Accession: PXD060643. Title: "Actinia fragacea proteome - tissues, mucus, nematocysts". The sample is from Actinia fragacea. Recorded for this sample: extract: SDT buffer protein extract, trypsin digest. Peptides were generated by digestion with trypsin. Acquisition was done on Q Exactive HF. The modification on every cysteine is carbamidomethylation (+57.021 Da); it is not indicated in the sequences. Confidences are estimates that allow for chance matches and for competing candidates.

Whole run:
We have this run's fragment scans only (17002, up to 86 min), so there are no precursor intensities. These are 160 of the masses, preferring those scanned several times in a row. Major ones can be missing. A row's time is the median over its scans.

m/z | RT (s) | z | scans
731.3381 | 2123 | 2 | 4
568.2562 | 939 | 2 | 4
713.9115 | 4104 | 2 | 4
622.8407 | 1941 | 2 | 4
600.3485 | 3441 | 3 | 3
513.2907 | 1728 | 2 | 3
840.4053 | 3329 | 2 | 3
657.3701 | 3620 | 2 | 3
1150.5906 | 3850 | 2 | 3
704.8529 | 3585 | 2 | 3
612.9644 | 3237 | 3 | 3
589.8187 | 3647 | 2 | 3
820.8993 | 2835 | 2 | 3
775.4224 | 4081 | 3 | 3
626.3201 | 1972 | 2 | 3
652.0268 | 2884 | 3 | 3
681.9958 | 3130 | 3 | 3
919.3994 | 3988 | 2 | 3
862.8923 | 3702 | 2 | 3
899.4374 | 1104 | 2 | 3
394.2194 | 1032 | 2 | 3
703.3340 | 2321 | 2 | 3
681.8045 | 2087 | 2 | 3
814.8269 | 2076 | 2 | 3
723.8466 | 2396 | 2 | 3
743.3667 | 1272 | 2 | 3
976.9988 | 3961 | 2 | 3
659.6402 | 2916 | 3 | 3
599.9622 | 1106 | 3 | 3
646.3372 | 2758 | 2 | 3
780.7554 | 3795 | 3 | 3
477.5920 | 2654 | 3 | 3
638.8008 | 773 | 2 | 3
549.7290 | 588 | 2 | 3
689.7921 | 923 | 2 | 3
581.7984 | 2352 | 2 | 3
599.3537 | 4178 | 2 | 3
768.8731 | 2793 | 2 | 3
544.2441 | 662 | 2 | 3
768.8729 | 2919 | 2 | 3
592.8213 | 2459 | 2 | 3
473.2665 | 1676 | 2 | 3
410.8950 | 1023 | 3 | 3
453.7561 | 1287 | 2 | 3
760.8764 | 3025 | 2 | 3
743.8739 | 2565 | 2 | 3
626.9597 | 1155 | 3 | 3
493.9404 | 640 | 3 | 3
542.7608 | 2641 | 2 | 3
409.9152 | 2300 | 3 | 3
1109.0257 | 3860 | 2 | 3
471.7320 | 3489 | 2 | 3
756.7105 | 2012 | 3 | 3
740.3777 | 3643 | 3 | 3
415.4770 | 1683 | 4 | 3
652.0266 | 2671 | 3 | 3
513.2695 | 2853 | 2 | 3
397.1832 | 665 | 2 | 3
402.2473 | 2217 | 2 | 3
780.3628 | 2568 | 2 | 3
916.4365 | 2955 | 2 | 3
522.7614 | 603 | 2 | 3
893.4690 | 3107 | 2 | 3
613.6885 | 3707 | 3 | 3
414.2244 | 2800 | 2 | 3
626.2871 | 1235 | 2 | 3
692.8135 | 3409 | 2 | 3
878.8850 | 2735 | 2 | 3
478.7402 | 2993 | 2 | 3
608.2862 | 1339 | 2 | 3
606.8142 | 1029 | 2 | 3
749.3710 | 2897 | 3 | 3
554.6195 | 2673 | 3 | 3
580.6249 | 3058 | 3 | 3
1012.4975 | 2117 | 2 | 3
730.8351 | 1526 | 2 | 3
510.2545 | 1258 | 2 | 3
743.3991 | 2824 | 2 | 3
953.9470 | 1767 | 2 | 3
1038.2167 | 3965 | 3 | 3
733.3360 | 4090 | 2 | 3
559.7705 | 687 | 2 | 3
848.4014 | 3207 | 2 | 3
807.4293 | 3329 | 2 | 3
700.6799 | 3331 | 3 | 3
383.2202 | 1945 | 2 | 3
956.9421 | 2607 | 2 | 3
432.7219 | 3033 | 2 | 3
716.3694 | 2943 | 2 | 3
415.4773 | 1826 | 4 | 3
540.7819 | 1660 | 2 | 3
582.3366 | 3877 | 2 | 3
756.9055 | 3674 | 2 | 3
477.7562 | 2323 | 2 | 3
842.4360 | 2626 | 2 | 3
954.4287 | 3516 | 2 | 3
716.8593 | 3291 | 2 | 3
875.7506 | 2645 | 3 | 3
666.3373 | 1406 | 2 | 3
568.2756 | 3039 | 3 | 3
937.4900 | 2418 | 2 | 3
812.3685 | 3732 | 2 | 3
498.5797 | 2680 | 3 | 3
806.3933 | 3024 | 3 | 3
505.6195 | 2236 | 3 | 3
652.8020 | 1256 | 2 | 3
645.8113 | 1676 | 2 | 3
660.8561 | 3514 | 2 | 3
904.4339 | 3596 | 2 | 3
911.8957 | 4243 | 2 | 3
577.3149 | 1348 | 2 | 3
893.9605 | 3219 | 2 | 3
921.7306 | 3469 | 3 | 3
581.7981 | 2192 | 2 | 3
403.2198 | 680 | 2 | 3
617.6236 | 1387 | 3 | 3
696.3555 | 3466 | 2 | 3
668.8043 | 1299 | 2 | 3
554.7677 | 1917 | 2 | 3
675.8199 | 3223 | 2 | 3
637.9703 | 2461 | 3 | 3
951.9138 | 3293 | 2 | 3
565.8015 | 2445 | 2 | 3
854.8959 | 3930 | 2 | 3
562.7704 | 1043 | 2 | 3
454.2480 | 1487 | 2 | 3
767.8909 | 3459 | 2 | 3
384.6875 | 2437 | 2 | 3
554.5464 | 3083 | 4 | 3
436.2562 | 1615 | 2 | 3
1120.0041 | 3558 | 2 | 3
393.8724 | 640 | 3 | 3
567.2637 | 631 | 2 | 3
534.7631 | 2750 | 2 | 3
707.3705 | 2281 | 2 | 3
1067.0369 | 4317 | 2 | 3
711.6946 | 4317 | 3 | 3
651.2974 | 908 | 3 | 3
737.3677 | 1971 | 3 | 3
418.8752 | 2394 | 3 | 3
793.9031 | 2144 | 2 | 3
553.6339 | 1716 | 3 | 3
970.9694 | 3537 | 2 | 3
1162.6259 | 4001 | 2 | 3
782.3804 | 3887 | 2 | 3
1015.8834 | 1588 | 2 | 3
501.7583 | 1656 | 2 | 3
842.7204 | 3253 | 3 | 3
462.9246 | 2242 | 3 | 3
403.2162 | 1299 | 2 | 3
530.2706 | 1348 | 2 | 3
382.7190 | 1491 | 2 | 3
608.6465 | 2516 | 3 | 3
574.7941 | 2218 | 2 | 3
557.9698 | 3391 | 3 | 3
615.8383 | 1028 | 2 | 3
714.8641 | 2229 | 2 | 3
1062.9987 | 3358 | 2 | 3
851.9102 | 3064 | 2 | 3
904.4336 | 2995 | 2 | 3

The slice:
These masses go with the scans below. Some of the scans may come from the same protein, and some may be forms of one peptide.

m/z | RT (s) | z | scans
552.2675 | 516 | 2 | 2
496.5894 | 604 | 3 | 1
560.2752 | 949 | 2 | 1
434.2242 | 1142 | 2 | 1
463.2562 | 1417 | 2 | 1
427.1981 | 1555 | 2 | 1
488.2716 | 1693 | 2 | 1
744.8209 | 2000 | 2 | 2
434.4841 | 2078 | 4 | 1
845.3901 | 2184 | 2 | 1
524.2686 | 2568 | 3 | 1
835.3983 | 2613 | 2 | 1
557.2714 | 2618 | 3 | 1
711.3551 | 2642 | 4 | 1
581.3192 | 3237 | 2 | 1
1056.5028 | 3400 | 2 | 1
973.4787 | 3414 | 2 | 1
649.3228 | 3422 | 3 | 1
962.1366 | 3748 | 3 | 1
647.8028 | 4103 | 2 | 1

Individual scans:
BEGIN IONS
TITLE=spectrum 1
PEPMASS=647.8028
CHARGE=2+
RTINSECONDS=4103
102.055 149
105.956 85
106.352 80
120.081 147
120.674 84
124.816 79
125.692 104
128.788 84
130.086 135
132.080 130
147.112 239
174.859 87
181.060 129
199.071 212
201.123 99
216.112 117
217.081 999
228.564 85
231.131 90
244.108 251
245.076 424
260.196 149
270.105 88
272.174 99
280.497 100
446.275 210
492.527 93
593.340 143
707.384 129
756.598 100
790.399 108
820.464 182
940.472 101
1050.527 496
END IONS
Top candidate: DEDDLNFWIK (0.99)
Peaks accounted for: 147.112 y1, 260.196 y2, 446.275 y3, 593.340 y4, 707.384 y5, 820.464 y6, 1050.527 y8, 245.076 b2, 130.086 y1-NH3, 217.081 a2, 102.055 imm. E, 120.081 imm. F

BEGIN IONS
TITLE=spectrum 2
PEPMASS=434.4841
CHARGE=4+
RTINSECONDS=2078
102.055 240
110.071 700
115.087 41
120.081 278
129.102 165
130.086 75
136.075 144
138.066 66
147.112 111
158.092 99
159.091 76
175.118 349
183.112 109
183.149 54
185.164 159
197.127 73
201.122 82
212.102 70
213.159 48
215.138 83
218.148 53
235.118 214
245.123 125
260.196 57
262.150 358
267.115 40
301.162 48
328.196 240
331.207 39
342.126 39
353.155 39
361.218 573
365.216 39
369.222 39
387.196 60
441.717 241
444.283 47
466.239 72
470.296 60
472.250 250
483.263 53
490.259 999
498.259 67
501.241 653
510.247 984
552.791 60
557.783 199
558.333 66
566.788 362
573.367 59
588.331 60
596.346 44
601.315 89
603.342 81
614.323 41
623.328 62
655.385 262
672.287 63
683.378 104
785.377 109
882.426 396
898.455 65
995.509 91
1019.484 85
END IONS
Top candidate: HPLDRPSTDLLEVSR (0.99)
Peaks accounted for: 175.118 y1, 262.150 y2, 361.218 y3, 490.259 y4, 603.342 y5, 235.118 b2, 1019.484 b9, 510.247 b9^2+, 566.788 b10^2+, 623.328 b11^2+, 158.092 y1-NH3, 245.123 y2-NH3, 472.250 y4-H2O, 601.315 b5-H2O, 301.162 b5-H2O^2+, 501.241 b9-H2O^2+, 557.783 b10-H2O^2+, 614.323 b11-H2O^2+, 102.055 imm. E, 110.071 imm. H

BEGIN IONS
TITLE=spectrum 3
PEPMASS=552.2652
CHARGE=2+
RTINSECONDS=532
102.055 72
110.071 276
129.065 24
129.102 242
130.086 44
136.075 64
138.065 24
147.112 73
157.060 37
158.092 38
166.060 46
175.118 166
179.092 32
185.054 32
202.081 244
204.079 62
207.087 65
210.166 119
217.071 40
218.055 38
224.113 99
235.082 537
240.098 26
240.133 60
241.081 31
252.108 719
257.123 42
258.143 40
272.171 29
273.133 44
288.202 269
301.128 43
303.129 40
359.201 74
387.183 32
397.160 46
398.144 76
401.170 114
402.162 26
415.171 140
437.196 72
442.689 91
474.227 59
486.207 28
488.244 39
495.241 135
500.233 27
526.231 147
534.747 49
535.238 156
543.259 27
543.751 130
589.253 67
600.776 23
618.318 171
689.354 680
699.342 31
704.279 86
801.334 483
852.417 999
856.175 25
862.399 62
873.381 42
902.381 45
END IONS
Top candidate: NHYASNEIR (0.99)
Peaks accounted for: 175.118 y1, 288.202 y2, 618.318 y5, 689.354 y6, 852.417 y7, 495.241 y8^2+, 252.108 b2, 415.171 b3, 486.207 b4, 158.092 y1-NH3, 235.082 b2-NH3, 397.160 b3-H2O, 398.144 b3-NH3, 224.113 a2, 543.259 prec-H2O^2+, 543.751 prec-NH3^2+, 202.081 SN internal, 273.133 HY-CO internal, 301.128 HY internal, 402.162 ASNE internal, 102.055 imm. E, 110.071 imm. H, 136.075 imm. Y

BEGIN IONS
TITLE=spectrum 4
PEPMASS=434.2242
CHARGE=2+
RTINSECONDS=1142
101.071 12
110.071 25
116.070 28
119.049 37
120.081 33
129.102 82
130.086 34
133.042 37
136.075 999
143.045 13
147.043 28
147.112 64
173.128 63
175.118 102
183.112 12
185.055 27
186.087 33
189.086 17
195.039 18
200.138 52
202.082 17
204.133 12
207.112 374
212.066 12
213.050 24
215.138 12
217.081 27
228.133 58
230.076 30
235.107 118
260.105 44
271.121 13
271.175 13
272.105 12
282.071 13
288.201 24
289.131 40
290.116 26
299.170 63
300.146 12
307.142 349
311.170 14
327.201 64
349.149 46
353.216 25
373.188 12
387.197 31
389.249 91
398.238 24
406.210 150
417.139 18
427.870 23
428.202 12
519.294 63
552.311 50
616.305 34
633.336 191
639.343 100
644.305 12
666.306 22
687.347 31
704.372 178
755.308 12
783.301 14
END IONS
Top candidate: YANLVCK (0.99)
Peaks accounted for: 147.112 y1, 307.142 y2, 406.210 y3, 519.294 y4, 633.336 y5, 704.372 y6, 235.107 b2, 349.149 b3, 129.102 y1-H2O, 130.086 y1-NH3, 289.131 y2-H2O, 290.116 y2-NH3, 616.305 y5-NH3, 687.347 y6-NH3, 207.112 a2, 186.087 AN internal, 200.138 NL-CO internal, 228.133 NL internal, 260.105 VC internal, 299.170 ANL internal, 327.201 NLV internal, 373.188 LVC internal, 398.238 ANLV internal, 133.042 imm. C(cam), 136.075 imm. Y

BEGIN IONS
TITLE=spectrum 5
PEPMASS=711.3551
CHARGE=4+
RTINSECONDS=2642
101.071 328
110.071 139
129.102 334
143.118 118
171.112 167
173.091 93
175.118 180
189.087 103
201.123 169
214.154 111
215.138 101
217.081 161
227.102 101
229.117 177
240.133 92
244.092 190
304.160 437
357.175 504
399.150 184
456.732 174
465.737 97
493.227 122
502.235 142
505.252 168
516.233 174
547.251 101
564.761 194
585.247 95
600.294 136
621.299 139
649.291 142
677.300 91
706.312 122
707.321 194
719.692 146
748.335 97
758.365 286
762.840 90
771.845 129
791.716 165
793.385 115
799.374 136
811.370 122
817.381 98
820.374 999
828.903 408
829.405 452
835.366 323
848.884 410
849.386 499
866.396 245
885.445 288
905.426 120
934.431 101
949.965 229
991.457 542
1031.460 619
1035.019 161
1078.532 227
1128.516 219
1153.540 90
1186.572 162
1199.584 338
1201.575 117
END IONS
Top candidate: LDQISESGLEIAQ(+0.98)EKPESKPEIDER via the M+1 peak (0.85)
Peaks accounted for: 175.118 y1, 304.160 y2, 758.365 y6, 1199.584 y10, 600.294 y10^2+, 793.385 y13^2+, 828.903 y14^2+, 885.445 y15^2+, 949.965 y16^2+, 1035.019 y18^2+, 1078.532 y19^2+, 1186.572 y21^2+, 229.117 b2, 357.175 b3, 201.123 a2, 101.071 imm. Q, 829.405 y14^2+ isotope

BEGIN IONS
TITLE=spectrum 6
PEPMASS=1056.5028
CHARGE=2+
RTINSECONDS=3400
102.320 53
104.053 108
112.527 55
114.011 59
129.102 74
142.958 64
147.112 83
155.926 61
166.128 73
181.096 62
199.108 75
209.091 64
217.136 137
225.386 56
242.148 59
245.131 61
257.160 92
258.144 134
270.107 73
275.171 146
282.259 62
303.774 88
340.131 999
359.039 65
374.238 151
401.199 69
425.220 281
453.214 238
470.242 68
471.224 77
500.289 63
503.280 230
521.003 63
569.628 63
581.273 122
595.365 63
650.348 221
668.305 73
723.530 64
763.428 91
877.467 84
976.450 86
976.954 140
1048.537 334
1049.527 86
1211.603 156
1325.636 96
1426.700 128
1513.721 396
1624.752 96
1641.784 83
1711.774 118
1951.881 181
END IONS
Top candidate: EPMLQSTNYGNNLFEVQK (0.99)
Peaks accounted for: 147.112 y1, 275.171 y2, 374.238 y3, 503.280 y4, 650.348 y5, 763.428 y6, 877.467 y7, 1048.537 y9, 1211.603 y10, 1325.636 y11, 1426.700 y12, 1513.721 y13, 1641.784 y14, 471.224 b4, 129.102 y1-H2O, 257.160 y2-H2O, 258.144 y2-NH3, 1624.752 y14-NH3, 209.091 b2-H2O, 340.131 b3-H2O, 453.214 b4-H2O, 581.273 b5-H2O, 668.305 b6-H2O, 199.108 a2, 217.136 ML-CO internal, 242.148 LQ internal, 245.131 ML internal, 470.242 PMLQ internal, 104.053 imm. M

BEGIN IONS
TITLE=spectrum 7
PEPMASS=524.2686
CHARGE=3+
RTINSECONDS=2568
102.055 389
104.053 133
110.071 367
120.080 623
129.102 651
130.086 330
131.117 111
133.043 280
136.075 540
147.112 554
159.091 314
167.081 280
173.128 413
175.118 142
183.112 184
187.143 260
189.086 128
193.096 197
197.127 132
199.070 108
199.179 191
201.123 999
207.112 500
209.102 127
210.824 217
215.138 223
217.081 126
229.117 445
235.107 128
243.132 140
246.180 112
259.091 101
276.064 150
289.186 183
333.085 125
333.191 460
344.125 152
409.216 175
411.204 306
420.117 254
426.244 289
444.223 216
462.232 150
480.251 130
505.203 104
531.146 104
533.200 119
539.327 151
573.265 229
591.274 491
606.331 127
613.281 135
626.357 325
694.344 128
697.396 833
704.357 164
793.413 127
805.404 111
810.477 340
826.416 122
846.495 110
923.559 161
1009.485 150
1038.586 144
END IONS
Top candidate: VESGCDLLASIHAAK (0.99)
Peaks accounted for: 147.112 y1, 289.186 y3, 426.244 y4, 539.327 y5, 626.357 y6, 697.396 y7, 810.477 y8, 923.559 y9, 1038.586 y10, 229.117 b2, 533.200 b5, 129.102 y1-H2O, 130.086 y1-NH3, 409.216 y4-NH3, 201.123 a2, 505.203 a5, 333.085 GCD internal, 420.117 SGCD internal, 102.055 imm. E, 110.071 imm. H, 133.043 imm. C(cam)

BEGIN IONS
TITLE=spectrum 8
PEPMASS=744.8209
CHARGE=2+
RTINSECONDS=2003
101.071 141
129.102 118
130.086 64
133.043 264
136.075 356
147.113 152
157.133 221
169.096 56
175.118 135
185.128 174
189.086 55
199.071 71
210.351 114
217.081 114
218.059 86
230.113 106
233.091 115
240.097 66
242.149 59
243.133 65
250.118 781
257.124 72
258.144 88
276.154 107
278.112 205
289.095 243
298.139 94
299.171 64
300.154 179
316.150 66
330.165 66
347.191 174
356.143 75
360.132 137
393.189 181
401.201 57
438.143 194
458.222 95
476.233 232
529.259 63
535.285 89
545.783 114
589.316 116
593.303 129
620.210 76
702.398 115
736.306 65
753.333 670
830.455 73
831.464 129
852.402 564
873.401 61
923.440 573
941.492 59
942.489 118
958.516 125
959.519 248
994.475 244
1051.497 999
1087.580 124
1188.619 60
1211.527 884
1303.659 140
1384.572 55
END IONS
Top candidate: NYCGAAVCTVSMR (0.99)
Peaks accounted for: 175.118 y1, 393.189 y3, 593.303 y5, 753.333 y6, 852.402 y7, 923.440 y8, 994.475 y9, 1051.497 y10, 1211.527 y11, 278.112 b2, 438.143 b3, 736.306 b7, 620.210 b6-NH3, 250.118 a2, 218.059 CG internal, 242.149 AAV internal, 289.095 CGA internal, 299.171 GAAV internal, 360.132 CGAA internal, 133.043 imm. C(cam), 136.075 imm. Y
Likely also present: LADTQQQLIEAEK [z=2] - 147.113 y1, 185.128 b2, 276.154 y2, 300.154 b3, 347.191 y3, 401.201 b4, 476.233 y4, 529.259 b5, 589.316 y5, 702.398 y6, 830.455 y7, 958.516 y8

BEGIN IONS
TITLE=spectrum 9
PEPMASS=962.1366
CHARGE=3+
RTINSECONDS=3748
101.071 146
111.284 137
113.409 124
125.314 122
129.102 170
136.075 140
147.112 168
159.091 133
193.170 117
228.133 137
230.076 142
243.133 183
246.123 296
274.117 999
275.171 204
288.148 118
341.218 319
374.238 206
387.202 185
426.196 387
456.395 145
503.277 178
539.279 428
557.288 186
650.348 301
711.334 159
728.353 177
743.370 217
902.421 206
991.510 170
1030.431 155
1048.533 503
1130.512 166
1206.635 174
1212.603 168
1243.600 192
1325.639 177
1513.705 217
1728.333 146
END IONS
Relative to scan 6, the neutral mass is about 772.40 Da heavier. The peaks in common include that scan's y1, y2, y3, y4, y5, y9, y11 and y13. Moved by the same mass: scan 6's b4 to 1243.600 (b10 here).
Top candidate: SWIEEKEPMLQSTNYGNNLFEVQK (0.99)
Peaks accounted for: 147.112 y1, 275.171 y2, 374.238 y3, 503.277 y4, 650.348 y5, 991.510 y8, 1048.533 y9, 1325.639 y11, 1513.705 y13, 274.117 b2, 387.202 b3, 902.421 b7, 1130.512 b9, 1243.600 b10, 129.102 y1-H2O, 246.123 a2, 228.133 NL internal, 243.133 IE internal, 101.071 imm. Q, 136.075 imm. Y, 159.091 imm. W

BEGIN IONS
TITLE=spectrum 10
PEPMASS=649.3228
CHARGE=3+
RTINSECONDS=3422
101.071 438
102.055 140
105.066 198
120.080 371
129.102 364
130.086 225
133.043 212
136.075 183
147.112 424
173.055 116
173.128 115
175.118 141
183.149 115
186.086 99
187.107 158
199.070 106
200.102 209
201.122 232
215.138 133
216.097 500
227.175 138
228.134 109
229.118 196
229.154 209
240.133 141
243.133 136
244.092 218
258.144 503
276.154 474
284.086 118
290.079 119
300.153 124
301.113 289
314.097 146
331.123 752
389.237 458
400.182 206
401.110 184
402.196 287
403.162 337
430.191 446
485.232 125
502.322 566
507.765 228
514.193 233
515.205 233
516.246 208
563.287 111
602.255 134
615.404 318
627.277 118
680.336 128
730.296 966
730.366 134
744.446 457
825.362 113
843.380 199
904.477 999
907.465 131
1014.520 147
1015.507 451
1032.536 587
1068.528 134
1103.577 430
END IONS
Top candidate: SQDVGQDLAQCELLIEK (0.99)
Peaks accounted for: 147.112 y1, 276.154 y2, 389.237 y3, 502.322 y4, 615.404 y5, 744.446 y6, 904.477 y7, 1032.536 y8, 1103.577 y9, 730.366 y12^2+, 216.097 b2, 331.123 b3, 430.191 b4, 730.296 b7, 843.380 b8, 129.102 y1-H2O, 130.086 y1-NH3, 258.144 y2-H2O, 1014.520 y8-H2O, 1015.507 y8-NH3, 507.765 y8-H2O^2+, 199.070 b2-NH3, 314.097 b3-NH3, 825.362 b8-H2O, 402.196 a4, 186.086 GQ internal, 200.102 AQ internal, 201.122 DL-CO internal, 215.138 EL-CO internal, 227.175 LL internal, 229.118 DL internal, 243.133 EL internal, 244.092 QD internal, 290.079 CE internal, 300.153 DLA internal, 301.113 GQD internal, 400.182 QDVG internal, 403.162 CEL internal, 516.246 CELL internal, 101.071 imm. Q, 102.055 imm. E, 133.043 imm. C(cam)

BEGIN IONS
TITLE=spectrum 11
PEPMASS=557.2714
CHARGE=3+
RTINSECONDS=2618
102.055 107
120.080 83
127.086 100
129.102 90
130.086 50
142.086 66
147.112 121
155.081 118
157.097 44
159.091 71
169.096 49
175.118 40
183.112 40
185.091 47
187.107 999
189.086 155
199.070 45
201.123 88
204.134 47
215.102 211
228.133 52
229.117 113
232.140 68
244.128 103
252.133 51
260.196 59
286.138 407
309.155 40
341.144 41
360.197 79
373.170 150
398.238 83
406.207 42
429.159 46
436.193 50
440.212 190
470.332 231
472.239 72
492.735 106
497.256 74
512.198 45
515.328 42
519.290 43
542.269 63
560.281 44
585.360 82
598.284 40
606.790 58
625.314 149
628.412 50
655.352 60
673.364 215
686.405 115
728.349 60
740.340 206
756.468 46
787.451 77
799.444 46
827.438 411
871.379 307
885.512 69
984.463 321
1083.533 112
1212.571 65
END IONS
Top candidate: DVSGVEVLMDQHQGR (0.99)
Peaks accounted for: 175.118 y1, 232.140 y2, 360.197 y3, 497.256 y4, 625.314 y5, 740.340 y6, 871.379 y7, 436.193 y7^2+, 984.463 y8, 492.735 y8^2+, 1083.533 y9, 542.269 y9^2+, 1212.571 y10, 606.790 y10^2+, 728.349 y13^2+, 215.102 b2, 341.144 b4-H2O, 440.212 b5-H2O, 187.107 a2, 129.102 GV-CO internal, 157.097 GV internal, 201.123 VE-CO internal, 229.117 VE internal, 244.128 VSG internal, 286.138 GVE internal, 373.170 SGVE internal, 102.055 imm. E

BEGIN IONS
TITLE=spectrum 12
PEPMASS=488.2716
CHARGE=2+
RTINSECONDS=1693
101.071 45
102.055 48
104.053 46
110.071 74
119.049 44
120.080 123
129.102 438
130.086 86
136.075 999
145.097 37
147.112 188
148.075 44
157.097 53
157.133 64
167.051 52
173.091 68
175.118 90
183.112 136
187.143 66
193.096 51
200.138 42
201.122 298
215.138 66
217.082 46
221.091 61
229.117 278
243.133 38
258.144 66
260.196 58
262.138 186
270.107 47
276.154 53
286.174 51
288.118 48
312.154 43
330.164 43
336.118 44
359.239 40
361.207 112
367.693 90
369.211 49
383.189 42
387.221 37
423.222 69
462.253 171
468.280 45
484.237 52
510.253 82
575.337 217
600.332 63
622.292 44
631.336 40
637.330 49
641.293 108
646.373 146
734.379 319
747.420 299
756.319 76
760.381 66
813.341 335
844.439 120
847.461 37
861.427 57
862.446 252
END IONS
Top candidate: LDTALTVDK (0.99)
Peaks accounted for: 147.112 y1, 262.138 y2, 361.207 y3, 462.253 y4, 575.337 y5, 646.373 y6, 747.420 y7, 862.446 y8, 229.117 b2, 330.164 b3, 129.102 y1-H2O, 130.086 y1-NH3, 844.439 y8-H2O, 312.154 b3-H2O, 383.189 b4-H2O, 201.122 a2, 270.107 DTA-H2O internal, 286.174 TAL internal, 288.118 DTA internal, 387.221 TALT internal

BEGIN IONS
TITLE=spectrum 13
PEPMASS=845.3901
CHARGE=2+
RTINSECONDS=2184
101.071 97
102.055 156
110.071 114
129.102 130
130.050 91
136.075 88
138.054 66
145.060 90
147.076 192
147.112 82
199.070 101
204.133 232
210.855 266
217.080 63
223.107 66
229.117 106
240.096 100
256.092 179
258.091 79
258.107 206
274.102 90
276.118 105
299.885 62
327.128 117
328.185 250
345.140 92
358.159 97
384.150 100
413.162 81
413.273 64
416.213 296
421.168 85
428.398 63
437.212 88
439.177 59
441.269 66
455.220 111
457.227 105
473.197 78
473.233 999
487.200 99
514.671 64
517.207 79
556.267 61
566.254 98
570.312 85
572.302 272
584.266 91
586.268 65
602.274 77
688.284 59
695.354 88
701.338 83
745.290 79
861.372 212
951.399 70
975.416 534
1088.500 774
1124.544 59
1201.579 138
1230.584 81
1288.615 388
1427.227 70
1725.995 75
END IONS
Top candidate: GSEQSILNCEVGPDGK (0.99)
Peaks accounted for: 147.112 y1, 204.133 y2, 416.213 y4, 473.233 y5, 572.302 y6, 701.338 y7, 861.372 y8, 975.416 y9, 1088.500 y10, 1201.579 y11, 1288.615 y12, 145.060 b2, 274.102 b3, 602.274 b6, 129.102 y1-H2O, 455.220 y5-H2O, 256.092 b3-H2O, 384.150 b4-H2O, 584.266 b6-H2O, 199.070 SE-H2O internal, 217.080 SE internal, 229.117 EV internal, 240.096 EQ-H2O internal, 258.107 EQ internal, 327.128 GPDG internal, 345.140 SEQ internal, 517.207 LNCE internal, 101.071 imm. Q, 102.055 imm. E

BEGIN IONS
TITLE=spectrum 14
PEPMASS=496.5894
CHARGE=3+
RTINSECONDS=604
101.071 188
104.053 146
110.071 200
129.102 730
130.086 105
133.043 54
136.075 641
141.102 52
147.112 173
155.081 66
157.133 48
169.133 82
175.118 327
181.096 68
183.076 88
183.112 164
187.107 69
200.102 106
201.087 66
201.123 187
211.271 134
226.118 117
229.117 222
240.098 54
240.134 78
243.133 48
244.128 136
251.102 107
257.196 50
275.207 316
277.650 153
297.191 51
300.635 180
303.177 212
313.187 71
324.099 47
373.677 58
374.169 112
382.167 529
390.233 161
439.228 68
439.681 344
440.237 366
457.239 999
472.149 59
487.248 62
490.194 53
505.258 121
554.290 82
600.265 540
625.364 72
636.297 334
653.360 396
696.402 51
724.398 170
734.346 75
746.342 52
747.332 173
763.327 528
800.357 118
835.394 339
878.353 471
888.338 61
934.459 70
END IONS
Top candidate: KAEAGPVAQMDDKK (0.99)
Peaks accounted for: 147.112 y1, 275.207 y2, 390.233 y3, 505.258 y4, 636.297 y5, 835.394 y7, 934.459 y8, 457.239 b5, 554.290 b6, 277.650 b6^2+, 653.360 b7, 724.398 b8, 129.102 y1-H2O, 130.086 y1-NH3, 257.196 y2-H2O, 187.107 y3-NH3^2+, 487.248 y4-H2O, 244.128 y4-H2O^2+, 746.342 y6-H2O, 747.332 y6-NH3, 373.677 y6-H2O^2+, 374.169 y6-NH3^2+, 183.112 b2-NH3, 439.228 b5-H2O, 625.364 a7, 696.402 a8, 226.118 AGP internal, 490.194 MDDK internal, 101.071 imm. Q, 104.053 imm. M

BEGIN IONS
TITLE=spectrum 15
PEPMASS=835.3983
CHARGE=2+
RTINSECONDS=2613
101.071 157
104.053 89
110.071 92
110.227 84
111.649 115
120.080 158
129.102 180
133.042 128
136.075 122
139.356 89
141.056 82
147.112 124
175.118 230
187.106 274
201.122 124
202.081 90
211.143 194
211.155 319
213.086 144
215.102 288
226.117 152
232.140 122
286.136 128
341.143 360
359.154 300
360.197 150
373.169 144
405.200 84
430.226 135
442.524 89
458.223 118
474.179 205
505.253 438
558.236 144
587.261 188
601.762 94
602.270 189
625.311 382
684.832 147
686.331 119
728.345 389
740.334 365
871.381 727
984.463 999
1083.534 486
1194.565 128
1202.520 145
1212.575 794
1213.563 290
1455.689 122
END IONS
Same neutral mass as scan 11, in a different charge state and at about the same time. Recurring here: that scan's y3, y5, y6, y7, y8, y9, y10 and y13^2+.
Top candidate: DVSGVEVLMDQHQGR (0.99)
Peaks accounted for: 175.118 y1, 232.140 y2, 360.197 y3, 625.311 y5, 740.334 y6, 871.381 y7, 984.463 y8, 1083.534 y9, 1212.575 y10, 684.832 y12^2+, 1455.689 y13, 728.345 y13^2+, 215.102 b2, 359.154 b4, 458.223 b5, 587.261 b6, 686.331 b7, 1194.565 y10-H2O, 341.143 b4-H2O, 187.106 a2, 430.226 a5, 286.136 GVE internal, 373.169 SGVE internal, 101.071 imm. Q, 104.053 imm. M, 110.071 imm. H

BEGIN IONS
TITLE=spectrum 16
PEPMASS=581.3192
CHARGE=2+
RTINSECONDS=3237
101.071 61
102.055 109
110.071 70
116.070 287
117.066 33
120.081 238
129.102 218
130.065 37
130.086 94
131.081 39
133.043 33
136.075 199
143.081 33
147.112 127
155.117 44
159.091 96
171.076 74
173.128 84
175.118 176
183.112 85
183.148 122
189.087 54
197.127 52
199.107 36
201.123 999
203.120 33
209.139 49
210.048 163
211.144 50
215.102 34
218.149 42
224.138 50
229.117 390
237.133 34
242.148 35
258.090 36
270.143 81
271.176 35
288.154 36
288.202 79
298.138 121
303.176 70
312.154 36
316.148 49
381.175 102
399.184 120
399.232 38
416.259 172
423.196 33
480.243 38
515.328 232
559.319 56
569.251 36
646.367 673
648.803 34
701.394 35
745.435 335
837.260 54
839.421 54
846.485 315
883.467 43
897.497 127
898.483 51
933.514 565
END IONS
Top candidate: DLSTVMVLQR (0.99)
Peaks accounted for: 175.118 y1, 303.176 y2, 416.259 y3, 515.328 y4, 646.367 y5, 745.435 y6, 846.485 y7, 933.514 y8, 229.117 b2, 316.148 b3, 399.232 y3-NH3, 298.138 b3-H2O, 399.184 b4-H2O, 201.123 a2, 288.154 a3, 171.076 ST-H2O internal, 189.087 ST internal, 242.148 LQ internal, 101.071 imm. Q

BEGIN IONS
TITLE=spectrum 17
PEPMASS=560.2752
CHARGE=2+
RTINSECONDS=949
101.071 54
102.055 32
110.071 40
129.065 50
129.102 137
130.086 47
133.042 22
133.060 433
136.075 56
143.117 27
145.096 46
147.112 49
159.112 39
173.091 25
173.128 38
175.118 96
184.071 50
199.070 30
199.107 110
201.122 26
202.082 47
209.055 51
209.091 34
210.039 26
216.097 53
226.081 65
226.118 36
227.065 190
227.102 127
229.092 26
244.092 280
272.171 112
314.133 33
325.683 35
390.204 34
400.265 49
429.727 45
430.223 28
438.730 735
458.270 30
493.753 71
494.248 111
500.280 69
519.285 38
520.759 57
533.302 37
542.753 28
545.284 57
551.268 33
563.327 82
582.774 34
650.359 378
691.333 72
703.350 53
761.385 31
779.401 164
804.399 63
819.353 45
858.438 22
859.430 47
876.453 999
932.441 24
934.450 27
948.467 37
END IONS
Top candidate: none found

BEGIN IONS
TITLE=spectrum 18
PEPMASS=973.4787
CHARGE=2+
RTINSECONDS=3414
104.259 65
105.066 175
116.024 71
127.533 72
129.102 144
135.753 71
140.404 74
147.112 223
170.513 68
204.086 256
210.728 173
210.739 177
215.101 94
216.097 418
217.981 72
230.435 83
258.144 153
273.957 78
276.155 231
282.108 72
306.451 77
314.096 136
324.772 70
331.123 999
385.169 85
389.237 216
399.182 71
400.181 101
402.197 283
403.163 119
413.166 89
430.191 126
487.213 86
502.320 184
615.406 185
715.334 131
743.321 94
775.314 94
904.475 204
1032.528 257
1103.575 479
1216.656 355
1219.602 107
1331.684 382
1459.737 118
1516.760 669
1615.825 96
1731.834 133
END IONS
The same neutral mass as scan 10, in a different charge state and at about the same time. Shared peaks include that scan's y1, y2, y3, y4, y5, y7, y8 and y9.
Top candidate: SQDVGQDLAQCELLIEK (0.99)
Peaks accounted for: 147.112 y1, 276.155 y2, 389.237 y3, 502.320 y4, 615.406 y5, 904.475 y7, 1032.528 y8, 1103.575 y9, 1216.656 y10, 1331.684 y11, 1459.737 y12, 1516.760 y13, 1615.825 y14, 216.097 b2, 331.123 b3, 430.191 b4, 487.213 b5, 129.102 y1-H2O, 258.144 y2-H2O, 314.096 b3-NH3, 413.166 b4-NH3, 402.197 a4, 215.101 DV internal, 400.181 QDVG internal, 403.163 CEL internal

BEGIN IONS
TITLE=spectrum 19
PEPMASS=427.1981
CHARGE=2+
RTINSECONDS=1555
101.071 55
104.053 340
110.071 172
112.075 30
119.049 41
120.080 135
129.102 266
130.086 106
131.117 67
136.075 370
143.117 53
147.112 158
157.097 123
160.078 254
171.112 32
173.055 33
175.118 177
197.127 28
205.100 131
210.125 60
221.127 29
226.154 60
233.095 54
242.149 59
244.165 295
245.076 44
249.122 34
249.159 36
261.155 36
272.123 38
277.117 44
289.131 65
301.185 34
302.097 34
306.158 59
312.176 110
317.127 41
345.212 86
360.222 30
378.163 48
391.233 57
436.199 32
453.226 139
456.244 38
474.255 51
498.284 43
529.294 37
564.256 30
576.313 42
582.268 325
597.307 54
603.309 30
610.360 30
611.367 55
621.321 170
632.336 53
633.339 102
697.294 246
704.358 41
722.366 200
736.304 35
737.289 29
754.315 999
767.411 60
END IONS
Top candidate: VGDEFMR (0.99)
Peaks accounted for: 175.118 y1, 306.158 y2, 453.226 y3, 582.268 y4, 697.294 y5, 754.315 y6, 157.097 b2, 272.123 b3, 289.131 y2-NH3, 436.199 y3-NH3, 564.256 y4-H2O, 736.304 y6-H2O, 737.289 y6-NH3, 129.102 a2, 173.055 GD internal, 245.076 DE internal, 249.122 EF-CO internal, 277.117 EF internal, 302.097 GDE internal, 104.053 imm. M, 120.080 imm. F
Likely also present: MTFETPK [z=2] - 147.112 y1, 233.095 b2, 244.165 y2, 345.212 y3, 474.255 y4, 621.321 y5, 722.366 y6

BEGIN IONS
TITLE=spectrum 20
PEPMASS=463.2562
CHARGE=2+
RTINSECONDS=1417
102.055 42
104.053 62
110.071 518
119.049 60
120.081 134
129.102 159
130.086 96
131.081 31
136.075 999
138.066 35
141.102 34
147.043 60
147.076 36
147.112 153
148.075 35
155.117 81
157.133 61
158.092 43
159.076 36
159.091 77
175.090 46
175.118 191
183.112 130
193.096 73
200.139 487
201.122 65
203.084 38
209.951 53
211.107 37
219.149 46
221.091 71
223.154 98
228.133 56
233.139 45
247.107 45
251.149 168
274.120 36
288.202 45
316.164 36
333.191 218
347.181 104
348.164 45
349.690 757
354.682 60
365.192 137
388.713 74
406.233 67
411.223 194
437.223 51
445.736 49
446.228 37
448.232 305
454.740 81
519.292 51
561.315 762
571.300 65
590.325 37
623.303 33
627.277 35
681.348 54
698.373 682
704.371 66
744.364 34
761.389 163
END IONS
Top candidate: NLHLCIR (0.99)
Peaks accounted for: 175.118 y1, 288.202 y2, 448.232 y3, 561.315 y4, 698.373 y5, 349.690 y5^2+, 406.233 y6^2+, 228.133 b2, 365.192 b3, 158.092 y1-NH3, 681.348 y5-NH3, 211.107 b2-NH3, 347.181 b3-H2O, 348.164 b3-NH3, 200.139 a2, 454.740 prec-NH3^2+, 223.154 LH-CO internal, 251.149 LH internal, 274.120 LC internal, 110.071 imm. H

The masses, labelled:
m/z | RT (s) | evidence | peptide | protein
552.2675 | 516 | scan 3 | NHYASNEIR | Spectrin beta chain (A0A6P8HCV3)
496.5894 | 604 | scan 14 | KAEAGPVAQMDDKK | Protein lethal(2)essential for life-like (A0A6P8I5Z7)
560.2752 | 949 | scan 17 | unlabelled | -
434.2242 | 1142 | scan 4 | YANLVCK | Small ribosomal subunit protein uS13 (A0A6P8IFF3)
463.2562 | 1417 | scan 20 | NLHLCIR | Spectrin beta chain (A0A6P8HCV3)
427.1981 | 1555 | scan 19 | VGDEFMR | Purple acid phosphatase (A0A6P8HSQ0)
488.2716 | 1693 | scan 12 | LDTALTVDK | Spectrin beta chain (A0A6P8HCV3)
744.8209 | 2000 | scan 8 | NYCGAAVCTVSMR | Uncharacterized protein LOC116304369 (A0A6P8IUY0)
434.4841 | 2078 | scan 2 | HPLDRPSTDLLEVSR | Spectrin beta chain (A0A6P8HCV3)
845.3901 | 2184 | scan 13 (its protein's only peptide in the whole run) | GSEQSILNCEVGPDGK | Vegetative incompatibility protein HET-E-1-like (A0A6P8I698) (rests on one peptide)
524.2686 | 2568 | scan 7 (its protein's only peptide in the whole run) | VESGCDLLASIHAAK | SLIT-ROBO Rho GTPase-activating protein 1-like (A0A6P8IB07) (rests on one peptide)
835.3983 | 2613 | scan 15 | DVSGVEVLMDQHQGR | Spectrin beta chain (A0A6P8HCV3)
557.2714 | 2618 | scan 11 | DVSGVEVLMDQHQGR | Spectrin beta chain (A0A6P8HCV3)
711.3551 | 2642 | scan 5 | LDQISESGLEIAQ(+0.98)EKPESKPEIDER via the M+1 peak | Spectrin beta chain (A0A6P8HCV3)
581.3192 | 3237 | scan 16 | DLSTVMVLQR | Spectrin beta chain (A0A6P8HCV3)
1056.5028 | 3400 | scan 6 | EPMLQSTNYGNNLFEVQK | Spectrin beta chain (A0A6P8HCV3)
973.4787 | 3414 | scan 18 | SQDVGQDLAQCELLIEK | Spectrin beta chain (A0A6P8HCV3)
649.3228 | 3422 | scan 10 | SQDVGQDLAQCELLIEK | Spectrin beta chain (A0A6P8HCV3)
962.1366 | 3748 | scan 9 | SWIEEKEPMLQSTNYGNNLFEVQK | Spectrin beta chain (A0A6P8HCV3)
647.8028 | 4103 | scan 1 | DEDDLNFWIK | Spectrin beta chain (A0A6P8HCV3)

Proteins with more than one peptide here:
- Scans 1, 2, 3, 5, 6, 9, 10, 11, 12, 15, 16, 18 and 20: 11 peptides of Spectrin beta chain (LOC116290061, A0A6P8HCV3, Actinia tenebrosa). These scans cover residues 9-23, 910-918, 1030-1039, 1375-1399, 1545-1568, 1768-1784, 1940-1946, 1987-2001, 2026-2034 and 2314-2323 of its 2363 residues.